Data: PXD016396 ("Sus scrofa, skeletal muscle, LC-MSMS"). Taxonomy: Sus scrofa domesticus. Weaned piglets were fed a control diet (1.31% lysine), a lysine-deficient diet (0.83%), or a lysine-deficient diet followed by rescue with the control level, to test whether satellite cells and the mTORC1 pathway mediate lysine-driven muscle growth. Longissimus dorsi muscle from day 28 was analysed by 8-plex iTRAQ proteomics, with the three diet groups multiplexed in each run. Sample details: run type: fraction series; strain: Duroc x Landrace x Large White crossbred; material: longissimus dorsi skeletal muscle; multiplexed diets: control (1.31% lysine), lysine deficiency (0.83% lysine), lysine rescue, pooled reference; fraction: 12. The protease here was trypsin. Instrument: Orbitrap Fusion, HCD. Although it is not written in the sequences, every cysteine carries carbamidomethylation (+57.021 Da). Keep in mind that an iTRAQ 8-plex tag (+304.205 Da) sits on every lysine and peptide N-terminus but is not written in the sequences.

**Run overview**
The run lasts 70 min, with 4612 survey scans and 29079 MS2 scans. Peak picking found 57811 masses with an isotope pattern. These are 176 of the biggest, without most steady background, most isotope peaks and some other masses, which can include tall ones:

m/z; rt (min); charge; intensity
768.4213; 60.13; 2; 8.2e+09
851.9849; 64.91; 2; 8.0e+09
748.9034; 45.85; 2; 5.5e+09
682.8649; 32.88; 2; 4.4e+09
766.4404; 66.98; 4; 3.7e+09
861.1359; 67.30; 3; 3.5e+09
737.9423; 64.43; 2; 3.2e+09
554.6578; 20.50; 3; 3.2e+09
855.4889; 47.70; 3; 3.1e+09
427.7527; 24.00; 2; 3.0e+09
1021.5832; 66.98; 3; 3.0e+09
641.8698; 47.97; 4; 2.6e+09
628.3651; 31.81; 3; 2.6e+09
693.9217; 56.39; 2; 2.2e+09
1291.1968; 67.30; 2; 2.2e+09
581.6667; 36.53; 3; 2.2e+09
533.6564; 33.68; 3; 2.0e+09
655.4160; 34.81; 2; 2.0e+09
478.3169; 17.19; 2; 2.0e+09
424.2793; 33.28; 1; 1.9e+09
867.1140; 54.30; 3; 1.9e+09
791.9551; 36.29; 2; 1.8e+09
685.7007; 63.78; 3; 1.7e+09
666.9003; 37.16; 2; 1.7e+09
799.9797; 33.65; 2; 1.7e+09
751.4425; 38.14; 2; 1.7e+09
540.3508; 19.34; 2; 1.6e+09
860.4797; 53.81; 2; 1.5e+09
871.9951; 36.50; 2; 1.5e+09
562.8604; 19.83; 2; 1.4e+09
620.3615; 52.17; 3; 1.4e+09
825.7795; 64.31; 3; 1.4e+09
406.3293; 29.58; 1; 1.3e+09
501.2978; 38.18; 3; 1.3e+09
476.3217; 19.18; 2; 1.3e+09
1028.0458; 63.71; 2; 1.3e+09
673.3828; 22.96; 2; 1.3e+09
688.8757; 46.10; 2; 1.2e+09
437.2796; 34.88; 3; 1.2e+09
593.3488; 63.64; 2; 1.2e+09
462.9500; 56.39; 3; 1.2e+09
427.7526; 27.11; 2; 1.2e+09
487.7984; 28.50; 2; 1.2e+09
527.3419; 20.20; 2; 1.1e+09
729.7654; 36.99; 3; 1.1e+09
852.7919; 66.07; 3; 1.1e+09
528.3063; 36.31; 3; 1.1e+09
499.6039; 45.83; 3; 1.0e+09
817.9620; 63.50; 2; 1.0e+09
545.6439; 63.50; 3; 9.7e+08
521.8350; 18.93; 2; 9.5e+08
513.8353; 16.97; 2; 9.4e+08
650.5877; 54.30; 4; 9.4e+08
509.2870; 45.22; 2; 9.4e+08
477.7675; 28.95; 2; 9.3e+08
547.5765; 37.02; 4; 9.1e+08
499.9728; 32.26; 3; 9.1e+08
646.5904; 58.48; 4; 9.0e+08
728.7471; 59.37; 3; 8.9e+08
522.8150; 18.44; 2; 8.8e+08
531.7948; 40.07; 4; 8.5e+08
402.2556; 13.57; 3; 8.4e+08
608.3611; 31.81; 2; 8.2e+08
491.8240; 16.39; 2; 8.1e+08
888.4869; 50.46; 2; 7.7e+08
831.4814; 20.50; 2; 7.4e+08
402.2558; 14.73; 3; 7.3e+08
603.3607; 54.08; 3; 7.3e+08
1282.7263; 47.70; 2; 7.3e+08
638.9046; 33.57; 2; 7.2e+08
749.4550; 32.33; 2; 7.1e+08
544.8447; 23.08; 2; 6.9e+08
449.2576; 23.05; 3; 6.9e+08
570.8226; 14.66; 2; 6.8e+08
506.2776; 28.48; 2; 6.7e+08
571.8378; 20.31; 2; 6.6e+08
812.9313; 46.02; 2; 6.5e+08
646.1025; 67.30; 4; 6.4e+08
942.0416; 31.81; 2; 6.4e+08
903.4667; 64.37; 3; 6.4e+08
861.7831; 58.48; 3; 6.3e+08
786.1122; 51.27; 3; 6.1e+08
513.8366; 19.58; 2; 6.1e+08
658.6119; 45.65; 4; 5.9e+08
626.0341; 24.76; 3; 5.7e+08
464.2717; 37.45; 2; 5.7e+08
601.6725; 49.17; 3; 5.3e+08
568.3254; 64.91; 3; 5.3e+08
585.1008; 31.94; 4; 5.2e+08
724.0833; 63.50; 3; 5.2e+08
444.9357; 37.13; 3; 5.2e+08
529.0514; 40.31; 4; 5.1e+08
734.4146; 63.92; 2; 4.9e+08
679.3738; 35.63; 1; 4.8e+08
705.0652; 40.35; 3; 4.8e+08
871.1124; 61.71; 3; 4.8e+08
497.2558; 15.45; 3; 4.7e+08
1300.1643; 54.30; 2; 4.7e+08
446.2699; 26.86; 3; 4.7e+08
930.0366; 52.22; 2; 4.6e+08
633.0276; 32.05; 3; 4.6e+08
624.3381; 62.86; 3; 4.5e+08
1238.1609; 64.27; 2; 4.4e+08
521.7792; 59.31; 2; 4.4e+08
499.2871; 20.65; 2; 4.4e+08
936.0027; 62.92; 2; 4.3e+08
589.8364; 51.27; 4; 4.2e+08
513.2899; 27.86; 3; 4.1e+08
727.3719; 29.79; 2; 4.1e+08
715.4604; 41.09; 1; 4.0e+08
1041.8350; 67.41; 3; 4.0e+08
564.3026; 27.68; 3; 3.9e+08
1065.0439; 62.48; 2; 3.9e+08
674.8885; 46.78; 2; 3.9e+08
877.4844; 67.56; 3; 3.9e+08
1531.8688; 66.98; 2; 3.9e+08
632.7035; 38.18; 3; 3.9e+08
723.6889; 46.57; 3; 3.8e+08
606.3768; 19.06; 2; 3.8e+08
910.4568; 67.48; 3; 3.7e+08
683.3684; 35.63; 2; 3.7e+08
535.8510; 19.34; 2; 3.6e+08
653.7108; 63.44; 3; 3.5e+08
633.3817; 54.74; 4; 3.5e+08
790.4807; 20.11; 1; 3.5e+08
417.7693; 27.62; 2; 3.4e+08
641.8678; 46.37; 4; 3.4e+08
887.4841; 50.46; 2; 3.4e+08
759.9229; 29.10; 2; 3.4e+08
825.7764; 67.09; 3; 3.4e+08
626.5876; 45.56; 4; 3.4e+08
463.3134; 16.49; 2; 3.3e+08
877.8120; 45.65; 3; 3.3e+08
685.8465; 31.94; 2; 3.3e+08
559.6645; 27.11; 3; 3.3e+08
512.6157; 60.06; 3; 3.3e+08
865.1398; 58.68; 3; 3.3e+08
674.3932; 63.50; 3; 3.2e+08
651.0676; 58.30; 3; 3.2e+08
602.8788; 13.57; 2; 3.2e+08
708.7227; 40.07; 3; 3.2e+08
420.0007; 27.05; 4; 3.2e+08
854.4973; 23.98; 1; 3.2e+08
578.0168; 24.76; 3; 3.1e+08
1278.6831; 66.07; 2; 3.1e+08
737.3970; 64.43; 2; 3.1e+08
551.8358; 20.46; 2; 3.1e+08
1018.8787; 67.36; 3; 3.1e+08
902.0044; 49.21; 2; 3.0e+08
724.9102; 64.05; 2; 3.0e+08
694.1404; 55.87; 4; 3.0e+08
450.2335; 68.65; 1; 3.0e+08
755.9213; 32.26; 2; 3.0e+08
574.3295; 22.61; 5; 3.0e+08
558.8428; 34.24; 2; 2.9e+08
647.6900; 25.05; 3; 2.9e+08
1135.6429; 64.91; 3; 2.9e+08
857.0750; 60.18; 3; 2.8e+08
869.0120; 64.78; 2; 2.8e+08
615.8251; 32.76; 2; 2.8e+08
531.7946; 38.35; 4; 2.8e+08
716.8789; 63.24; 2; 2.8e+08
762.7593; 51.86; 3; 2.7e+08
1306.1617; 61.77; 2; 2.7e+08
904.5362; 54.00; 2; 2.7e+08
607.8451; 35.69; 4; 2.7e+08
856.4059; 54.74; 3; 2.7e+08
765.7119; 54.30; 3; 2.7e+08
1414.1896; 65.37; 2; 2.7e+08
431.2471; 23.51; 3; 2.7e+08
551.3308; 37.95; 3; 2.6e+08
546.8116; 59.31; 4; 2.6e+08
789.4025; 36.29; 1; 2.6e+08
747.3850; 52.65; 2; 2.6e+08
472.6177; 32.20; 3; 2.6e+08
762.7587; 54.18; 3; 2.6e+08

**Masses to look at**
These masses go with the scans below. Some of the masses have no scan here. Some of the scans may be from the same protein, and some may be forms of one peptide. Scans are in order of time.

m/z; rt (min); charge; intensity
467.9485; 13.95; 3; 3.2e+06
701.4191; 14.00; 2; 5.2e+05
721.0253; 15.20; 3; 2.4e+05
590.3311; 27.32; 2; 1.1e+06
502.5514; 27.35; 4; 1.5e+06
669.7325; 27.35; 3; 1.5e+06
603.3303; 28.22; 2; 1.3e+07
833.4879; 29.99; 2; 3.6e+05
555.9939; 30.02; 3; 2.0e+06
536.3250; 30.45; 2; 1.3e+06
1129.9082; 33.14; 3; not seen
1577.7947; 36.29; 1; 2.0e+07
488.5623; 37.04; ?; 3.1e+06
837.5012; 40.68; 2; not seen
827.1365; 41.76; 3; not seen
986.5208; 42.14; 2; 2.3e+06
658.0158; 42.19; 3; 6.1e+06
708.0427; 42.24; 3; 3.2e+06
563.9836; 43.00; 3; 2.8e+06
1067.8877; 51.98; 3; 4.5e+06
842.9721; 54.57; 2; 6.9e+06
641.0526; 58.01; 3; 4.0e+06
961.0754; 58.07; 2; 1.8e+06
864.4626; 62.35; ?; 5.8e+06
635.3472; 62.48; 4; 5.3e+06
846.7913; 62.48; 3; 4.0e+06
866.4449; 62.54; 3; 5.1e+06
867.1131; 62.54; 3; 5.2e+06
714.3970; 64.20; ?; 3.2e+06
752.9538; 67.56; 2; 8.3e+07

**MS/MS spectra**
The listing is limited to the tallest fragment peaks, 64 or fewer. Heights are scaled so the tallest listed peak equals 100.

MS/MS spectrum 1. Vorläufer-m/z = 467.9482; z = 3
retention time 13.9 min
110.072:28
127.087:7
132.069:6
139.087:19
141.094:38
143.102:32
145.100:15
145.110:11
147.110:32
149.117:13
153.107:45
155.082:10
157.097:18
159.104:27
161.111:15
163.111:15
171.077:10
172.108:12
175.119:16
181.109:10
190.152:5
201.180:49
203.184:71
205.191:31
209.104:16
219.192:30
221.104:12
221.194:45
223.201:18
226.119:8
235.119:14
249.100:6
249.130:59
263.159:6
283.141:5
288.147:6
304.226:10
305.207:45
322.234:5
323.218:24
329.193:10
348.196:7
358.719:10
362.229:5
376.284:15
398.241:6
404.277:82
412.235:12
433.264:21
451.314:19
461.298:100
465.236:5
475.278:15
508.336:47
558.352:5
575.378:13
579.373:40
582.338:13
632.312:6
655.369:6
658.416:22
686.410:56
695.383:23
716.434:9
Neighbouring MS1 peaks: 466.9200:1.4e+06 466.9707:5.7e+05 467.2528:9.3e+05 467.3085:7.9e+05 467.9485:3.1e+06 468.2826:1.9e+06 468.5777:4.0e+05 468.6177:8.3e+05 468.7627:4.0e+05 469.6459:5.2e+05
Peptide call: VGPQHAGK
Estimated confidence: very strong
Protein: Alpha-1-B glycoprotein (A0A8D1N1G2)
Peaks accounted for: 451.314 [y1] | 508.336 [y2] | 579.373 [y3] | 716.434 [y4] | 358.719 [y4++] | 404.277 [b1] | 461.298 [b2] | 558.352 [b3] | 686.410 [b4] | 412.235 [b5++] | 376.284 [a1] | 658.416 [a4] | 110.072 [immonium H]

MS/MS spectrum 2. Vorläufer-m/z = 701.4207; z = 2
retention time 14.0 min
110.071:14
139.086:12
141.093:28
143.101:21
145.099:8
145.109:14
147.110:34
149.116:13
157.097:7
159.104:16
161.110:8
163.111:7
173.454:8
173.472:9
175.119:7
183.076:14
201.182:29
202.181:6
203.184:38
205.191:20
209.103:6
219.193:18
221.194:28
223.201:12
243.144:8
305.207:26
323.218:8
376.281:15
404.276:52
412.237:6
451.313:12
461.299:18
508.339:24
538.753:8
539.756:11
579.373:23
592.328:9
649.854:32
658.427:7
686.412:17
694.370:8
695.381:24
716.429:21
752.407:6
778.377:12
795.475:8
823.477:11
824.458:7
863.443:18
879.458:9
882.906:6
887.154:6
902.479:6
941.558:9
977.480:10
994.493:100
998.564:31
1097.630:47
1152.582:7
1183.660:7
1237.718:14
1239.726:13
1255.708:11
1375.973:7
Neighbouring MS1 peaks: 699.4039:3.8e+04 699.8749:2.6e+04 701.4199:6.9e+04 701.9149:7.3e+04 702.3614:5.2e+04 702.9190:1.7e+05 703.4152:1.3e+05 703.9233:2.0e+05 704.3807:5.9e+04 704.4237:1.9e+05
Same neutral mass as scan 1, in a different charge state and at about the same time. Recurring here: that scan's b1, b2, b4, b5++, y1, y2, y3 and y4.
Peptide call: VGPQHAGK
Estimated confidence: very strong
Protein: Alpha-1-B glycoprotein (A0A8D1N1G2)
Peaks accounted for: 451.313 [y1] | 508.339 [y2] | 579.373 [y3] | 716.429 [y4] | 941.558 [y6] | 998.564 [y7] | 404.276 [b1] | 461.299 [b2] | 686.412 [b4] | 823.477 [b5] | 412.237 [b5++] | 376.281 [a1] | 795.475 [a5] | 110.071 [immonium H]

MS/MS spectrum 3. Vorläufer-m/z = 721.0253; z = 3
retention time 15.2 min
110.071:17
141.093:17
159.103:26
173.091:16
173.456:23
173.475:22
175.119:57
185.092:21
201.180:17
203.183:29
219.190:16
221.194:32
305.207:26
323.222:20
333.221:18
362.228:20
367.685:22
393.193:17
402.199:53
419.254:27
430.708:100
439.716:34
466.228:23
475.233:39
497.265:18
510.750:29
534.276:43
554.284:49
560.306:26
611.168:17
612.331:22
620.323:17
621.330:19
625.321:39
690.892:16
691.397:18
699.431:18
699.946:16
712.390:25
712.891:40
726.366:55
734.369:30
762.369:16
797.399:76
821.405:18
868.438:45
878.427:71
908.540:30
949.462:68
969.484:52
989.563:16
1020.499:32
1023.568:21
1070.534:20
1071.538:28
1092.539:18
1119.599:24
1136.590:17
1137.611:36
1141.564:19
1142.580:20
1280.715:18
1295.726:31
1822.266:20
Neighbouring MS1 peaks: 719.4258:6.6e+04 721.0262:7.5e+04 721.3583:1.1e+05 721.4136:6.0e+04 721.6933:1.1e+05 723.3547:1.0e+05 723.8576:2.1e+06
Peptide call: GGSGGGGSGAAATTAATAGGQHR
Estimated confidence: very strong
Protein: Interferon-related developmental regulator 1 (IFRD1, Q5S1U6)
Peaks accounted for: 175.119 [y1] | 554.284 [y5] | 625.321 [y6] | 726.366 [y7] | 797.399 [y8] | 868.438 [y9] | 969.484 [y10] | 1070.534 [y11] | 1141.564 [y12] | 419.254 [b2] | 620.323 [b5] | 734.369 [b7] | 821.405 [b8] | 878.427 [b9] | 949.462 [b10] | 1020.499 [b11] | 762.369 [y18-H2O++] | 110.071 [immonium H]

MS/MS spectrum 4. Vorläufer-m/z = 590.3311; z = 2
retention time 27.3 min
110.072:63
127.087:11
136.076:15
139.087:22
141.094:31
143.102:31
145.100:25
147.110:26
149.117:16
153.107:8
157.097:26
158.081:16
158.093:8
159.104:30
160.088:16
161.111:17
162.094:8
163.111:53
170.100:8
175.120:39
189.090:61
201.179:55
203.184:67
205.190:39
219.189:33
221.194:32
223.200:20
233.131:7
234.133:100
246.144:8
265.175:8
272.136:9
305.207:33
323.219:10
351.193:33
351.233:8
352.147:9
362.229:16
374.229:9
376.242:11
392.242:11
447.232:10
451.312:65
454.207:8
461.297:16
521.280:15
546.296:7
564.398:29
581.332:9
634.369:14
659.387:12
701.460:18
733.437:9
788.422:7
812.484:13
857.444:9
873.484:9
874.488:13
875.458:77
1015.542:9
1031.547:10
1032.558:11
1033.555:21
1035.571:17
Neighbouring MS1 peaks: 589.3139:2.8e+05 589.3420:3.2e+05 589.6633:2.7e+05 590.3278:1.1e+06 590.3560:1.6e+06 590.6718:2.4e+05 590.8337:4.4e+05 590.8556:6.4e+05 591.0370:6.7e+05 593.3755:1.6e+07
Peptide call: SELVSANR
Estimated confidence: moderate
Protein: Antithrombin-III (A0A8D1U2U1), if the peptide is right
Peaks accounted for: 175.120 [y1] | 447.232 [y4] | 546.296 [y5] | 659.387 [y6] | 788.422 [y7] | 392.242 [b1] | 521.280 [b2] | 634.369 [b3] | 733.437 [b4] | 158.093 [y1-NH3] | 272.136 [y2-NH3] | 873.484 [b6-H2O] | 581.332 [precursor-H2O++]

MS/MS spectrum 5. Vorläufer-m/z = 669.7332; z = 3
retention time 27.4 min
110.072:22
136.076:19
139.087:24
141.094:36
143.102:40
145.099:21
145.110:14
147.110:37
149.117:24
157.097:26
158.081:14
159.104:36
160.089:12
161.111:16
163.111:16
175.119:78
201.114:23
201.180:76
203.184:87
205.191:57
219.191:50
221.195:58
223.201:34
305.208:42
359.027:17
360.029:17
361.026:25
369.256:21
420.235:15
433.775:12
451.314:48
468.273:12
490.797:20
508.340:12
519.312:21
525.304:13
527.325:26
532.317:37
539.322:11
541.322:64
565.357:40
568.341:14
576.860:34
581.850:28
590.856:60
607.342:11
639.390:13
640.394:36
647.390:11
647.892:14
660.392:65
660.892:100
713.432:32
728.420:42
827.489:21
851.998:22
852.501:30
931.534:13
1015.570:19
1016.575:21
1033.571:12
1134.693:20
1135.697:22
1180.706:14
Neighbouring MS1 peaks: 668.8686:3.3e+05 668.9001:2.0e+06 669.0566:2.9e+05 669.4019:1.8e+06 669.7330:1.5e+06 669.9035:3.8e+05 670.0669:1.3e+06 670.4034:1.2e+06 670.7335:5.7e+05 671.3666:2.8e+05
Peptide call: KEGGTVVYGGK
Estimated confidence: very strong
Protein: Alpha-aminoadipic semialdehyde dehydrogenase (A0A481AQ46)
Peaks accounted for: 451.314 [y1] | 508.340 [y2] | 565.357 [y3] | 728.420 [y4] | 827.489 [y5] | 369.256 [b1++] | 433.775 [b2++] | 490.797 [b4++] | 541.322 [b5++] | 1180.706 [b6] | 590.856 [b6++] | 640.394 [b7++] | 532.317 [b5-H2O++] | 581.850 [b6-H2O++] | 136.076 [immonium Y] | 305.208 [whole tag]

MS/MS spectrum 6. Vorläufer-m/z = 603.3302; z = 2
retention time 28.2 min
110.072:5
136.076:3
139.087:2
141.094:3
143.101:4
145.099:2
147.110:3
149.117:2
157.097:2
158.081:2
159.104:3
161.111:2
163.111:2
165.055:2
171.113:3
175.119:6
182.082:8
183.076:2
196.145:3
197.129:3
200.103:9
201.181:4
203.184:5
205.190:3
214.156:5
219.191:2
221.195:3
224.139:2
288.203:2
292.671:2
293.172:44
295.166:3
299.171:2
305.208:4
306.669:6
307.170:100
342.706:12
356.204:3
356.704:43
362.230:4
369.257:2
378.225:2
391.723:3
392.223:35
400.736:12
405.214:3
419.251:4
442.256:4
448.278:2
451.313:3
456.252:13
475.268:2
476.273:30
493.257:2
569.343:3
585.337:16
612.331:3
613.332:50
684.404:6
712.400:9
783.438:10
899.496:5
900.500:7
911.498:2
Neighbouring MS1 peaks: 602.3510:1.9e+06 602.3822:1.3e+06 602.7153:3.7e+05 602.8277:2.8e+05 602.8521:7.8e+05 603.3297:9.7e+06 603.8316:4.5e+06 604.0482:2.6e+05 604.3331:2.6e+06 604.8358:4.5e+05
Peptide call: GGGHVAQIY
Estimated confidence: very strong
Protein: Small ribosomal subunit protein uS9 (RPS16, Q29201)
Peaks accounted for: 182.082 [y1] | 295.166 [y2] | 362.230 [b1] | 419.251 [b2] | 476.273 [b3] | 613.332 [b4] | 307.170 [b4++] | 712.400 [b5] | 356.704 [b5++] | 783.438 [b6] | 392.223 [b6++] | 911.498 [b7] | 456.252 [b7++] | 405.214 [y3-H2O] | 448.278 [a3] | 585.337 [a4] | 684.404 [a5] | 171.113 [int. VA] | 200.103 [int. AQ] | 299.171 [int. VAQ] | 110.072 [immonium H] | 136.076 [immonium Y]

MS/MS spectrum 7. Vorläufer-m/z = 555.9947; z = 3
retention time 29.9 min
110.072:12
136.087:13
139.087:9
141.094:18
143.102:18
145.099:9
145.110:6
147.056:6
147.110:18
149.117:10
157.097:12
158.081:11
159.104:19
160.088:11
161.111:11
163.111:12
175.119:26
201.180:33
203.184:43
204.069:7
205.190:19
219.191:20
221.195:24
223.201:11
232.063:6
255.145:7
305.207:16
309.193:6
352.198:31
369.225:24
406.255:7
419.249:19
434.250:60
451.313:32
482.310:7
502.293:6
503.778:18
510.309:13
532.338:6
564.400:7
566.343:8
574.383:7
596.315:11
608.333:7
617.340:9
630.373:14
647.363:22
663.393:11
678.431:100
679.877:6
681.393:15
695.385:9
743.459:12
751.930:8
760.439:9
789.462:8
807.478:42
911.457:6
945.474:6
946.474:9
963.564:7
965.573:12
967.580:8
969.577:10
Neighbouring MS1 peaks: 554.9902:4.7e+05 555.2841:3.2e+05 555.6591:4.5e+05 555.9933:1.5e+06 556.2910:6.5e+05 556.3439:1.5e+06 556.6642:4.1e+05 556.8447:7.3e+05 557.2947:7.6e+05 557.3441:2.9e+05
Peptide call: NLDISRPDK
Estimated confidence: strong
Protein: Dolichyl-diphosphooligosaccharide--protein glycosyltransferase subunit STT3A (A0A8D0WGL9)
Peaks accounted for: 451.313 [y1] | 566.343 [y2] | 663.393 [y3] | 510.309 [y6++] | 419.249 [b1] | 532.338 [b2] | 647.363 [b3] | 760.439 [b4] | 502.293 [b6++] | 608.333 [b8++]

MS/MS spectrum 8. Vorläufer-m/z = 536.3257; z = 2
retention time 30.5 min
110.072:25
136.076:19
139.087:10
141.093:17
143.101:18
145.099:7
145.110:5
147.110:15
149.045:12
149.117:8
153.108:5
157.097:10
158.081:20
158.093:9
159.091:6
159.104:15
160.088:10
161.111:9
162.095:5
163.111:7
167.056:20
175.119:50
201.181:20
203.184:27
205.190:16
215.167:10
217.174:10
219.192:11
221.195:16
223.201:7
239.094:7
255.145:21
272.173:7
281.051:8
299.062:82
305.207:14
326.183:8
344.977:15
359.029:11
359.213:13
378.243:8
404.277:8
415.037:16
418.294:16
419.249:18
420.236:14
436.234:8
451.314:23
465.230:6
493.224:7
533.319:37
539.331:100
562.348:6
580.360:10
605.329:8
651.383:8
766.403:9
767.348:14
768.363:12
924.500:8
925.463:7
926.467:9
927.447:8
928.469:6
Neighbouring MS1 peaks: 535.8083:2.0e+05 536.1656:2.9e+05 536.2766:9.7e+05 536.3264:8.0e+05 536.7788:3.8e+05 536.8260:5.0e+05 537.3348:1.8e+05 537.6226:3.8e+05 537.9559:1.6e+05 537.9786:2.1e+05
Peptide call: IDPVAPR
Estimated confidence: strong
Protein: Bifunctional glutamate/proline--tRNA ligase (EPRS1, A0A8D1MZQ5)
Peaks accounted for: 175.119 [y1] | 272.173 [y2] | 539.331 [y5] | 418.294 [b1] | 533.319 [b2] | 158.093 [y1-NH3] | 255.145 [y2-NH3] | 326.183 [y3-NH3]

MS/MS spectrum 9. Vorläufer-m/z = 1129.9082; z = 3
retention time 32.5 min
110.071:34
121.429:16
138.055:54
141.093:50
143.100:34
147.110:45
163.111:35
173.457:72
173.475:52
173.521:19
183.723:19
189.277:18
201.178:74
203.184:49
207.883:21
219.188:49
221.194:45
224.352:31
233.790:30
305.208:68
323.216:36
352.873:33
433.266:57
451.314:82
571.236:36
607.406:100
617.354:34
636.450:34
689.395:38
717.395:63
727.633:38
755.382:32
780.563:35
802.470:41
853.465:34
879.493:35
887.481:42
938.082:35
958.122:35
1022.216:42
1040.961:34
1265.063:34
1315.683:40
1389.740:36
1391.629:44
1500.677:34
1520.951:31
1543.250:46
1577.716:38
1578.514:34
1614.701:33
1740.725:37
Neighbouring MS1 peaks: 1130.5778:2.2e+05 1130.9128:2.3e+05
Peptide call: no peptide assigned

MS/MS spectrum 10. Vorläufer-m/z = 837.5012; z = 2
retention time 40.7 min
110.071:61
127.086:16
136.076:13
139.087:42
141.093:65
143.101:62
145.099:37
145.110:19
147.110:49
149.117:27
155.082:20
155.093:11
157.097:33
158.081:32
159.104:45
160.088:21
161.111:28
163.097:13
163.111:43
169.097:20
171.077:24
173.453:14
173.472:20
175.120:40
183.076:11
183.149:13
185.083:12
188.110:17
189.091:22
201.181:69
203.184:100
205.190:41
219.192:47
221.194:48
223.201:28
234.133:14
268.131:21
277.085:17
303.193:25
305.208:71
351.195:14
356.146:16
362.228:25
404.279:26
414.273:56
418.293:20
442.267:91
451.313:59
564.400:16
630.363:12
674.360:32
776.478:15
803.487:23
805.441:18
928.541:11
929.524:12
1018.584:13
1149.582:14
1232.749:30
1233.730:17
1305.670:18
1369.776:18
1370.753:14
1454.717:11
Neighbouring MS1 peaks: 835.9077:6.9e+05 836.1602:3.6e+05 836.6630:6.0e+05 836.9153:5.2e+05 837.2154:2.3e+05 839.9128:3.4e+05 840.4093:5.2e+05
Peptide call: HPEELSLLK
Estimated confidence: strong
Protein: FERM domain containing kindlin 2 (FERMT2, A0A8D0MDH7)
Peaks accounted for: 451.313 [y1] | 564.400 [y2] | 1232.749 [y8] | 442.267 [b1] | 414.273 [a1] | 110.071 [immonium H]

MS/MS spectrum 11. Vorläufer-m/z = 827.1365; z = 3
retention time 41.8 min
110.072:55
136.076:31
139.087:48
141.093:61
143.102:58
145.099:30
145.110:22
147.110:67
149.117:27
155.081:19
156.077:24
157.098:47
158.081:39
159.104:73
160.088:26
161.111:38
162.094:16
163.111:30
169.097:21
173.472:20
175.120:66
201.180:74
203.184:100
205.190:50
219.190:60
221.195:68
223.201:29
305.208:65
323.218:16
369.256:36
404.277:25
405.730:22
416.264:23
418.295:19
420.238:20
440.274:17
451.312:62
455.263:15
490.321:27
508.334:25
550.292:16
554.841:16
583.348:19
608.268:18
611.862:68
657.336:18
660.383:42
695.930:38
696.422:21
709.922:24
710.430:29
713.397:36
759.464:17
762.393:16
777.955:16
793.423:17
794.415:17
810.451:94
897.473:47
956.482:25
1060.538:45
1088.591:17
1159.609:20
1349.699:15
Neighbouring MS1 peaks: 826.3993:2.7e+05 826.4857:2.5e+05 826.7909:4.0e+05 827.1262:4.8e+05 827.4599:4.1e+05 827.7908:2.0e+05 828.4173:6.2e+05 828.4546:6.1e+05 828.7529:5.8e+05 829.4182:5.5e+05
Peptide call: KLEEGGPVYSPPAEAAVR with an M+1 precursor
Estimated confidence: very strong
Protein: Mitochondrial proton/calcium exchanger protein (A0A4X1T0Y5)
Peaks accounted for: 175.120 [y1] | 416.264 [y4] | 713.397 [y7] | 810.451 [y8] | 405.730 [y8++] | 897.473 [y9] | 1060.538 [y10] | 1159.609 [y11] | 657.336 [y13++] | 369.256 [b1++] | 490.321 [b3++] | 554.841 [b4++] | 583.348 [b5++] | 611.862 [b6++] | 660.383 [b7++] | 709.922 [b8++] | 793.423 [y8-NH3] | 136.076 [immonium Y] | 710.430 [b8++ iso1]

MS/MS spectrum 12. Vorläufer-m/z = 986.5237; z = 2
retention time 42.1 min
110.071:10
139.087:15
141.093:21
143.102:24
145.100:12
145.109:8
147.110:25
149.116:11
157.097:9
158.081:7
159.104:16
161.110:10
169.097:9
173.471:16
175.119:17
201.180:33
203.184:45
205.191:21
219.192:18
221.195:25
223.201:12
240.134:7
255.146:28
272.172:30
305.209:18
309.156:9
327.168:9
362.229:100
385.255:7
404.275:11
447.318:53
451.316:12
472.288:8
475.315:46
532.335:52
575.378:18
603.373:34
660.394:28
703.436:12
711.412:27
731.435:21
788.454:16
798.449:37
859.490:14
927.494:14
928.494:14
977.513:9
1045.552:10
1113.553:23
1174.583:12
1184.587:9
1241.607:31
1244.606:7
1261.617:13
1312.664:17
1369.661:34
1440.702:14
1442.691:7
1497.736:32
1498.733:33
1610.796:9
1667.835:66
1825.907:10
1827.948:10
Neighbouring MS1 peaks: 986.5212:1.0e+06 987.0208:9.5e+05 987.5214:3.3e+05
Peptide call: GLGAGAGAGEESPAASLPR
Estimated confidence: very strong
Protein: Membrane-associated progesterone receptor component 1 (PGRMC2, A0A4X1VFE0)
Peaks accounted for: 175.119 [y1] | 272.172 [y2] | 385.255 [y3] | 472.288 [y4] | 711.412 [y7] | 798.449 [y8] | 927.494 [y9] | 1113.553 [y11] | 1184.587 [y12] | 1241.607 [y13] | 1312.664 [y14] | 1369.661 [y15] | 1440.702 [y16] | 1497.736 [y17] | 1610.796 [y18] | 362.229 [b1] | 475.315 [b2] | 532.335 [b3] | 603.373 [b4] | 660.394 [b5] | 731.435 [b6] | 788.454 [b7] | 859.490 [b8] | 1045.552 [b10] | 1174.583 [b11] | 1261.617 [b12] | 255.146 [y2-NH3] | 447.318 [a2] | 575.378 [a4] | 703.436 [a6] | 977.513 [precursor-H2O++] | 169.097 [int. PA] | 240.134 [int. PAA] | 327.168 [int. SPAA] | 928.494 [y9 iso1] | 1498.733 [y17 iso1]

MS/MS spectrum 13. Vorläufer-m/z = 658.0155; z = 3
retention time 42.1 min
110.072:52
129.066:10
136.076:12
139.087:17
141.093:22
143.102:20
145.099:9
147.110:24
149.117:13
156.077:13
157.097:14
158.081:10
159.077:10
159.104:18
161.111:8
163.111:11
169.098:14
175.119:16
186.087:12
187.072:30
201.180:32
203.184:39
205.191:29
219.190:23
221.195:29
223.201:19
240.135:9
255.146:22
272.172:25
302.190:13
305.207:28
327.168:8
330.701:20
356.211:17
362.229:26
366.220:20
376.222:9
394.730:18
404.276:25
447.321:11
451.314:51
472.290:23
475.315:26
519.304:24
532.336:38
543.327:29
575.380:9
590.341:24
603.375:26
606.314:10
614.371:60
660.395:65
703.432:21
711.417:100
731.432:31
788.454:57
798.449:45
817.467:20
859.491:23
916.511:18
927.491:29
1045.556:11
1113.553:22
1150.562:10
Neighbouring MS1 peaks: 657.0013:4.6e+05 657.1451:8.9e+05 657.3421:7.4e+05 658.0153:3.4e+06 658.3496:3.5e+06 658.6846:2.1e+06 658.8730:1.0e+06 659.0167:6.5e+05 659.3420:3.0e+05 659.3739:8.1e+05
The same neutral mass as scan 12, in a different charge state and at about the same time. Recurring here: that scan's b10, y1, y2, y4, y7, y8, y9 and y11.
Peptide call: GLGAGAGAGEESPAASLPR
Estimated confidence: very strong
Protein: Membrane-associated progesterone receptor component 1 (PGRMC2, A0A4X1VFE0)
Peaks accounted for: 175.119 [y1] | 272.172 [y2] | 472.290 [y4] | 543.327 [y5] | 614.371 [y6] | 711.417 [y7] | 356.211 [y7++] | 798.449 [y8] | 927.491 [y9] | 1113.553 [y11] | 362.229 [b1] | 475.315 [b2] | 532.336 [b3] | 603.375 [b4] | 660.395 [b5] | 731.432 [b6] | 788.454 [b7] | 859.491 [b8] | 916.511 [b9] | 1045.556 [b10] | 255.146 [y2-NH3] | 447.321 [a2] | 575.380 [a4] | 129.066 [int. GA] | 159.077 [int. AS] | 169.098 [int. PA] | 186.087 [int. GAG] | 187.072 [int. GE] | 240.135 [int. PAA] | 327.168 [int. SPAA]

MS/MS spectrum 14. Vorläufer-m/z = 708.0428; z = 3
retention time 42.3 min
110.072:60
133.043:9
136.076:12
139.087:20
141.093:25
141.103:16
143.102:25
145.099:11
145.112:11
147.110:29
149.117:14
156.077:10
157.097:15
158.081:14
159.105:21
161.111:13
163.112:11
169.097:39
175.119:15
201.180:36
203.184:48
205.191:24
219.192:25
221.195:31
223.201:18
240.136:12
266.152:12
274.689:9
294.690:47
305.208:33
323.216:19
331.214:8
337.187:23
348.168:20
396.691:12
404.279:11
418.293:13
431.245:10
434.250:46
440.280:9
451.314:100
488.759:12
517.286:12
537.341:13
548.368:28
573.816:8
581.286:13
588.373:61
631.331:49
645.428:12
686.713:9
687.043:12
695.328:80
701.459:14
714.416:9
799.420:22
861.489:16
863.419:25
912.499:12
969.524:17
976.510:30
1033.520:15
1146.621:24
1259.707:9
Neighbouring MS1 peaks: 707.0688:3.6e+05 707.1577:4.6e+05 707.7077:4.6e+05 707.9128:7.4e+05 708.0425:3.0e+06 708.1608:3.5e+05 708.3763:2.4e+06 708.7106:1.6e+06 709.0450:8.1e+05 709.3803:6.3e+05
Peptide call: EM[Oxidation]NPALGIDCLHK
Estimated confidence: very strong
Protein: T-complex protein 1 subunit epsilon (A0A8D1CTH2)
Peaks accounted for: 451.314 [y1] | 588.373 [y2] | 294.690 [y2++] | 701.459 [y3] | 861.489 [y4] | 431.245 [y4++] | 488.759 [y5++] | 573.816 [y7++] | 1259.707 [y8] | 434.250 [b1] | 581.286 [b2] | 695.328 [b3] | 863.419 [b5] | 976.510 [b6] | 1033.520 [b7] | 1146.621 [b8] | 517.286 [b2-CH4SO] | 631.331 [b3-CH4SO] | 799.420 [b5-CH4SO] | 912.499 [b6-CH4SO] | 969.524 [b7-CH4SO] | 686.713 [precursor-CH4SO+++] | 169.097 [int. PA] | 110.072 [immonium H] | 133.043 [immonium C(cam)] | 305.208 [whole tag] | 687.043 [precursor-CH4SO+++ iso1]

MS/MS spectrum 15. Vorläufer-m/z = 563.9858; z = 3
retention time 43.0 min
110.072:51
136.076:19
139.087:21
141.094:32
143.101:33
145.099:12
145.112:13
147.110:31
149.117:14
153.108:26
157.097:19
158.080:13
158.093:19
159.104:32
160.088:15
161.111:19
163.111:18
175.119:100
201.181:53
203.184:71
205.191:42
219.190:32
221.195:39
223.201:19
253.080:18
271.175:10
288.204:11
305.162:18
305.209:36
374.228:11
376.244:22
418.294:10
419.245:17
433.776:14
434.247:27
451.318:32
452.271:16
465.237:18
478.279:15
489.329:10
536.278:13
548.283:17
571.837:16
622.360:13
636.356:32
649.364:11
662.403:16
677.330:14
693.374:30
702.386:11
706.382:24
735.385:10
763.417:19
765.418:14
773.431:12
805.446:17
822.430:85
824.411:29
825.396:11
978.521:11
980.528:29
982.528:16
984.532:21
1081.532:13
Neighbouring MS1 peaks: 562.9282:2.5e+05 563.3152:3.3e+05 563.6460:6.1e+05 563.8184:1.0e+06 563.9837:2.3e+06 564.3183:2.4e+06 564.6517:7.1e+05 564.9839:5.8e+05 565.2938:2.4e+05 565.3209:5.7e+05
Peptide call: EKFEEMIR
Estimated confidence: very strong
Protein: T-complex protein 1 subunit epsilon (A0A8D1CTH2)
Peaks accounted for: 175.119 [y1] | 288.204 [y2] | 419.245 [y3] | 548.283 [y4] | 677.330 [y5] | 824.411 [y6] | 434.247 [b1] | 433.776 [b2++] | 571.837 [b4++] | 636.356 [b5++] | 158.093 [y1-NH3] | 271.175 [y2-NH3] | 693.374 [b6-NH3++]

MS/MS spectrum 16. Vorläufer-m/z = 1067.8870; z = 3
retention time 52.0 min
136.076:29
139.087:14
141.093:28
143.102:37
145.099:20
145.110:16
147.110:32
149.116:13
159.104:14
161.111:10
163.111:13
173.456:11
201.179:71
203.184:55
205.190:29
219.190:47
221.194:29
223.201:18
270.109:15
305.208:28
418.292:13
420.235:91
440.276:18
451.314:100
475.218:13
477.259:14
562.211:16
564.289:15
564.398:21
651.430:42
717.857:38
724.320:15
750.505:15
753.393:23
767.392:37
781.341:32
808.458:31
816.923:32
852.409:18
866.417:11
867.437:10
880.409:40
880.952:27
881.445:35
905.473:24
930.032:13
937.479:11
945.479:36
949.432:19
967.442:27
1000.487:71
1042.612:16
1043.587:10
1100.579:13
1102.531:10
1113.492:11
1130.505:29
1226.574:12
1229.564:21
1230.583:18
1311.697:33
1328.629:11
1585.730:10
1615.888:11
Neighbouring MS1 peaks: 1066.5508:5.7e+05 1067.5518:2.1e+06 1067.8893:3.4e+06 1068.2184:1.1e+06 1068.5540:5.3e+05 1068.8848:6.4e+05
Peptide call: unassigned

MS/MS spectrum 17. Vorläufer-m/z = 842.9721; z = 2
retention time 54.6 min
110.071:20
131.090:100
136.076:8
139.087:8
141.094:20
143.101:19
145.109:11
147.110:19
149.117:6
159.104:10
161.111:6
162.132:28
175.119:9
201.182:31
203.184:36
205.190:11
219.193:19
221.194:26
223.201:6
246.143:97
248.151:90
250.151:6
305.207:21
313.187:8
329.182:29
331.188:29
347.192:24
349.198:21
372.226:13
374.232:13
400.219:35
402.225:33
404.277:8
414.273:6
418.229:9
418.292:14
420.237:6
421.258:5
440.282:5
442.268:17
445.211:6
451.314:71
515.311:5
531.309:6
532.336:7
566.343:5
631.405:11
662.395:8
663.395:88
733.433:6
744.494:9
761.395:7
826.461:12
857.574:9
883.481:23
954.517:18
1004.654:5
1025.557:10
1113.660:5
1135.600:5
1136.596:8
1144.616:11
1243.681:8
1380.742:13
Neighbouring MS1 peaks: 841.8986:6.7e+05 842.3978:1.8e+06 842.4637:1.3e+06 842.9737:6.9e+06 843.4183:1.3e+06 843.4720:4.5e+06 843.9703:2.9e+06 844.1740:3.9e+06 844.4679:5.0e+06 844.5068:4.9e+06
Peptide call: HVGMAVAGLLADAR
Estimated confidence: weak
Other contenders: VAGQACTLEK (very weak)
Protein: Proteasome subunit alpha type (PSMA3, A0A8D1FZC6), if the peptide is right
Peaks accounted for (best match): 175.119 [y1] | 1144.616 [y12] | 1243.681 [y13] | 442.268 [b1] | 349.198 [y7-H2O++] | 414.273 [a1] | 110.071 [immonium H]

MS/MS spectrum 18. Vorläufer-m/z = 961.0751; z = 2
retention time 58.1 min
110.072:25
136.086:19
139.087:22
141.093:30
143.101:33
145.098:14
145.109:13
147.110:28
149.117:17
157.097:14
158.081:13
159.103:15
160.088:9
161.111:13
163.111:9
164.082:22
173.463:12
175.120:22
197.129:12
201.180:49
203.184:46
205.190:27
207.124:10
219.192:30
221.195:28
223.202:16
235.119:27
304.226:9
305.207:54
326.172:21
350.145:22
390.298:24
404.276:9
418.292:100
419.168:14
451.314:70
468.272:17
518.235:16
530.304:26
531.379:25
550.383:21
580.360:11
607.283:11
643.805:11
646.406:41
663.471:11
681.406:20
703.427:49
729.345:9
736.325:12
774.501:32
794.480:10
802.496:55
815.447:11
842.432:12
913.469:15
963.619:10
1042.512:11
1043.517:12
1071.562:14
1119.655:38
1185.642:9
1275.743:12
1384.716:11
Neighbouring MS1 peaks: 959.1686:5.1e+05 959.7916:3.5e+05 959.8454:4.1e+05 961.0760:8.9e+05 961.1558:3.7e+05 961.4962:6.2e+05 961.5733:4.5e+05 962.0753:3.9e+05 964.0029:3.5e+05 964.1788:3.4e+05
Peptide call: IIDGVPVEITEK
Estimated confidence: very strong
Protein: Periostin (POSTN, A0A8D1DPX1)
Peaks accounted for: 451.314 [y1] | 580.360 [y2] | 681.406 [y3] | 1119.655 [y7] | 1275.743 [y9] | 418.292 [b1] | 531.379 [b2] | 646.406 [b3] | 703.427 [b4] | 802.496 [b5] | 390.298 [a1] | 774.501 [a5] | 326.172 [int. PVE]

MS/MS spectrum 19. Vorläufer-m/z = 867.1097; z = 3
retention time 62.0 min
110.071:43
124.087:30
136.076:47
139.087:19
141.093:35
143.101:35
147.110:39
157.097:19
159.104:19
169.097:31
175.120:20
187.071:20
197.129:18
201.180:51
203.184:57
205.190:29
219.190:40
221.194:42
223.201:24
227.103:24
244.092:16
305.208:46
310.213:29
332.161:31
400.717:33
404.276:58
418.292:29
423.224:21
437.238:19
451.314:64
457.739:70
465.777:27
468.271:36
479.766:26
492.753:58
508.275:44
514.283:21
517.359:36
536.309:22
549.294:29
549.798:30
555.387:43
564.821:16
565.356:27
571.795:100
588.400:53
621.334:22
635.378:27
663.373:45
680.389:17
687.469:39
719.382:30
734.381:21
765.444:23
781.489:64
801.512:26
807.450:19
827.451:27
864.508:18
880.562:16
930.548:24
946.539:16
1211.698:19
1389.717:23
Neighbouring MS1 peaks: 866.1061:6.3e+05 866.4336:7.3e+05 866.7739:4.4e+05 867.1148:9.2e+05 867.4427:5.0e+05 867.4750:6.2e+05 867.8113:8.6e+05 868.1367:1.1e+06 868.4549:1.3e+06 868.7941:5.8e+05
Peptide call: AFLEVN[Deamidated]EEGSEAAASTTIGIAGR with an M+1 precursor
Estimated confidence: weak
Other contenders: AFLEVNEEGSEAAASTTIGIAGR with an M+2 precursor (very weak); RENGAHSSYVRM[Oxidation]GSFPVVQR with an M+2 precursor (very weak)
Protein: Antithrombin-III (A0A8D1U2U1), if the peptide is right
Peaks accounted for (best match): 175.120 [y1] | 946.539 [y10] | 765.444 [b4] | 864.508 [b5]

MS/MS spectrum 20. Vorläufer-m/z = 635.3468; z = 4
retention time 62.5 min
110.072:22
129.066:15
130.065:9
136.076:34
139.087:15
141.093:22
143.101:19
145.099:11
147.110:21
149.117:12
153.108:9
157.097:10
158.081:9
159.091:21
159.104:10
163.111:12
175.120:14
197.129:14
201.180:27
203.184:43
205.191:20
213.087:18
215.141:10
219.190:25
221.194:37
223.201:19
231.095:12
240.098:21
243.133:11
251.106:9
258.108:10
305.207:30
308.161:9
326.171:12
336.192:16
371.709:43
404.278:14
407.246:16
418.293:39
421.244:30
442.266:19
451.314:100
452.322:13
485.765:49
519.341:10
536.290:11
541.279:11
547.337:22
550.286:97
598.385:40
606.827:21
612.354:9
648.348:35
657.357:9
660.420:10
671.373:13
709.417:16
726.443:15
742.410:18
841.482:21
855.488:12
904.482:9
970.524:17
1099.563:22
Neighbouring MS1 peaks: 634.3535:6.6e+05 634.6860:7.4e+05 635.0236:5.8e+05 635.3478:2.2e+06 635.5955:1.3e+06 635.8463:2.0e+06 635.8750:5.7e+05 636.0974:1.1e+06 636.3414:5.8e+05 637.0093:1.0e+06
Peptide call: HTQAVEELTEQLEQFK
Estimated confidence: very strong
Protein: Myosin-11 (A0A480J705)
Peaks accounted for: 451.314 [y1] | 598.385 [y2] | 726.443 [y3] | 855.488 [y4] | 442.266 [b1] | 671.373 [b3] | 336.192 [b3++] | 742.410 [b4] | 371.709 [b4++] | 841.482 [b5] | 421.244 [b5++] | 970.524 [b6] | 485.765 [b6++] | 1099.563 [b7] | 550.286 [b7++] | 606.827 [b8++] | 657.357 [b9++] | 709.417 [y3-NH3] | 541.279 [b7-H2O++] | 648.348 [b9-H2O++] | 213.087 [int. TE-H2O] | 231.095 [int. TE] | 240.098 [int. EQ-H2O] | 243.133 [int. EL] | 258.108 [int. EQ] | 110.072 [immonium H]

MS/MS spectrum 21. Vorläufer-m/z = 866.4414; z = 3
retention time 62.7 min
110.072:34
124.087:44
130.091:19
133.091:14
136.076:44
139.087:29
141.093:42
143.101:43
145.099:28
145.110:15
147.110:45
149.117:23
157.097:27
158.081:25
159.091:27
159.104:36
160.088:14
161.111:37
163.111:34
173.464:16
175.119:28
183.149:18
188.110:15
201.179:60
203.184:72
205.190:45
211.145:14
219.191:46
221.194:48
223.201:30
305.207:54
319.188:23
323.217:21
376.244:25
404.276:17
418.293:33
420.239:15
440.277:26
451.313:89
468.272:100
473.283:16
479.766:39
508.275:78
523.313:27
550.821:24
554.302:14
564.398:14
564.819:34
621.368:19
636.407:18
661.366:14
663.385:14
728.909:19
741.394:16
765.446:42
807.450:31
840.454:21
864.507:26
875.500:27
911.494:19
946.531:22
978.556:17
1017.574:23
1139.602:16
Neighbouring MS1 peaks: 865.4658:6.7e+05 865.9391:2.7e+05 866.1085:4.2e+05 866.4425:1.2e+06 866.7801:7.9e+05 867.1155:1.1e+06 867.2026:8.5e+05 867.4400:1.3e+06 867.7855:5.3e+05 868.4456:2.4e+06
Peptide call: AFLEVNEEGSEAAASTTIGIAGR
Estimated confidence: strong
Protein: Antithrombin-III (A0A8D1U2U1)
Peaks accounted for: 175.119 [y1] | 473.283 [y5] | 875.500 [y9] | 946.531 [y10] | 1017.574 [y11] | 376.244 [b1] | 523.313 [b2] | 636.407 [b3] | 765.446 [b4] | 864.507 [b5] | 978.556 [b6]

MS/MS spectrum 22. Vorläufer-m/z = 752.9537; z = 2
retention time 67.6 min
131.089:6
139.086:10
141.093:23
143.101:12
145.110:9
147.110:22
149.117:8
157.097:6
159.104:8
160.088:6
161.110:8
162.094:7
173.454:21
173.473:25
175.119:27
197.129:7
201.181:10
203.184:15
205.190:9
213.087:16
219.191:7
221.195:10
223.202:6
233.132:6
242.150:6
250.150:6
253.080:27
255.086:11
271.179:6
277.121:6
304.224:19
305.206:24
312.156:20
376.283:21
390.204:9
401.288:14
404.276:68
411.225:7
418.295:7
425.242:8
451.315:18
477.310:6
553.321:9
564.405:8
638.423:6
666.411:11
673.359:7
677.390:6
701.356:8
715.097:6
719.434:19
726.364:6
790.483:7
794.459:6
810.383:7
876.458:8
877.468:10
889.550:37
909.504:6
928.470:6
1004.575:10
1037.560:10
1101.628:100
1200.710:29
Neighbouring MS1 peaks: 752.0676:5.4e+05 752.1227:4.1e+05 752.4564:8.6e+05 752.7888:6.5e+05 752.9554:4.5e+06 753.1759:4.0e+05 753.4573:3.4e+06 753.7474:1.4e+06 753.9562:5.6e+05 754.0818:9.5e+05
Peptide call: VPDVIFELLR
Estimated confidence: very strong
Protein: Alpha-1-B glycoprotein (A0A8D1N1G2)
Peaks accounted for: 175.119 [y1] | 401.288 [y3] | 677.390 [y5] | 790.483 [y6] | 889.550 [y7] | 1004.575 [y8] | 1101.628 [y9] | 404.276 [b1] | 271.179 [y2-NH3] | 376.283 [a1] | 312.156 [int. PDV] | 390.204 [int. IFE] | 425.242 [int. PDVI]

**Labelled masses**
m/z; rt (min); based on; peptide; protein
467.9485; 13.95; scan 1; VGPQHAGK; Alpha-1-B glycoprotein (A0A8D1N1G2)
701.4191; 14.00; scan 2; VGPQHAGK; Alpha-1-B glycoprotein (A0A8D1N1G2)
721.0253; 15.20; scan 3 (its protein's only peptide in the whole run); GGSGGGGSGAAATTAATAGGQHR; IFRD1 (rests on one peptide)
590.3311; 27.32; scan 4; SELVSANR (uncertain); Antithrombin-III (A0A8D1U2U1), if the peptide is right
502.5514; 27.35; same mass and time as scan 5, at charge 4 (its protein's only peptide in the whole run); KEGGTVVYGGK; Alpha-aminoadipic semialdehyde dehydrogenase (A0A481AQ46) (rests on one peptide)
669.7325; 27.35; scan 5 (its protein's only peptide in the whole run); KEGGTVVYGGK; Alpha-aminoadipic semialdehyde dehydrogenase (A0A481AQ46) (rests on one peptide)
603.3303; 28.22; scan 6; GGGHVAQIY; RPS16
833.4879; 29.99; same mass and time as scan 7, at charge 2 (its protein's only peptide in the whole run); NLDISRPDK; Dolichyl-diphosphooligosaccharide--protein glycosyltransferase subunit STT3A (A0A8D0WGL9) (rests on one peptide)
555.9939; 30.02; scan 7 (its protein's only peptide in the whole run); NLDISRPDK; Dolichyl-diphosphooligosaccharide--protein glycosyltransferase subunit STT3A (A0A8D0WGL9) (rests on one peptide)
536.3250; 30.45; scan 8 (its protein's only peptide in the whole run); IDPVAPR; EPRS1 (rests on one peptide)
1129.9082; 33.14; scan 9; no label; -
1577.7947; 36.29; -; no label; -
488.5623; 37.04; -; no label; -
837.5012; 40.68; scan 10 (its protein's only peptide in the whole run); HPEELSLLK; FERMT2 (rests on one peptide)
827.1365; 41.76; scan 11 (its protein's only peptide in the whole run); KLEEGGPVYSPPAEAAVR with an M+1 precursor; Mitochondrial proton/calcium exchanger protein (A0A4X1T0Y5) (rests on one peptide)
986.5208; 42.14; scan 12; GLGAGAGAGEESPAASLPR; PGRMC2
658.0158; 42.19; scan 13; GLGAGAGAGEESPAASLPR; PGRMC2
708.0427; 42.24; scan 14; EM[Oxidation]NPALGIDCLHK; T-complex protein 1 subunit epsilon (A0A8D1CTH2)
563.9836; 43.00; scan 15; EKFEEMIR; T-complex protein 1 subunit epsilon (A0A8D1CTH2)
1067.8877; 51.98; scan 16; no label; -
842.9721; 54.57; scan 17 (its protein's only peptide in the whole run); HVGMAVAGLLADAR (uncertain); PSMA3, if the peptide is right (rests on one peptide)
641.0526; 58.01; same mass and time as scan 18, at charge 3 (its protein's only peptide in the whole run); IIDGVPVEITEK; POSTN (rests on one peptide)
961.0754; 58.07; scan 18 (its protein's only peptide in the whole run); IIDGVPVEITEK; POSTN (rests on one peptide)
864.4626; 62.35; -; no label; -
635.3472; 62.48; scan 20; HTQAVEELTEQLEQFK; Myosin-11 (A0A480J705)
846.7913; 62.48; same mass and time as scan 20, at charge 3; HTQAVEELTEQLEQFK; Myosin-11 (A0A480J705)
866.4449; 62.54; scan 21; AFLEVNEEGSEAAASTTIGIAGR; Antithrombin-III (A0A8D1U2U1)
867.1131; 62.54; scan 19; AFLEVN[Deamidated]EEGSEAAASTTIGIAGR with an M+1 precursor (only a guess); Antithrombin-III (A0A8D1U2U1), if the peptide is right
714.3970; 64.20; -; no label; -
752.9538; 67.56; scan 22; VPDVIFELLR; Alpha-1-B glycoprotein (A0A8D1N1G2)

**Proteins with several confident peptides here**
- Scans 1, 2 and 22: 2 peptides of Alpha-1-B glycoprotein (A0A8D1N1G2). These scans cover residues 446-455 and 479-486 of its 511 residues.
- Scans 14 and 15: 2 peptides of T-complex protein 1 subunit epsilon (A0A8D1CTH2). These scans cover residues 308-315 and 509-521 of its 566 residues.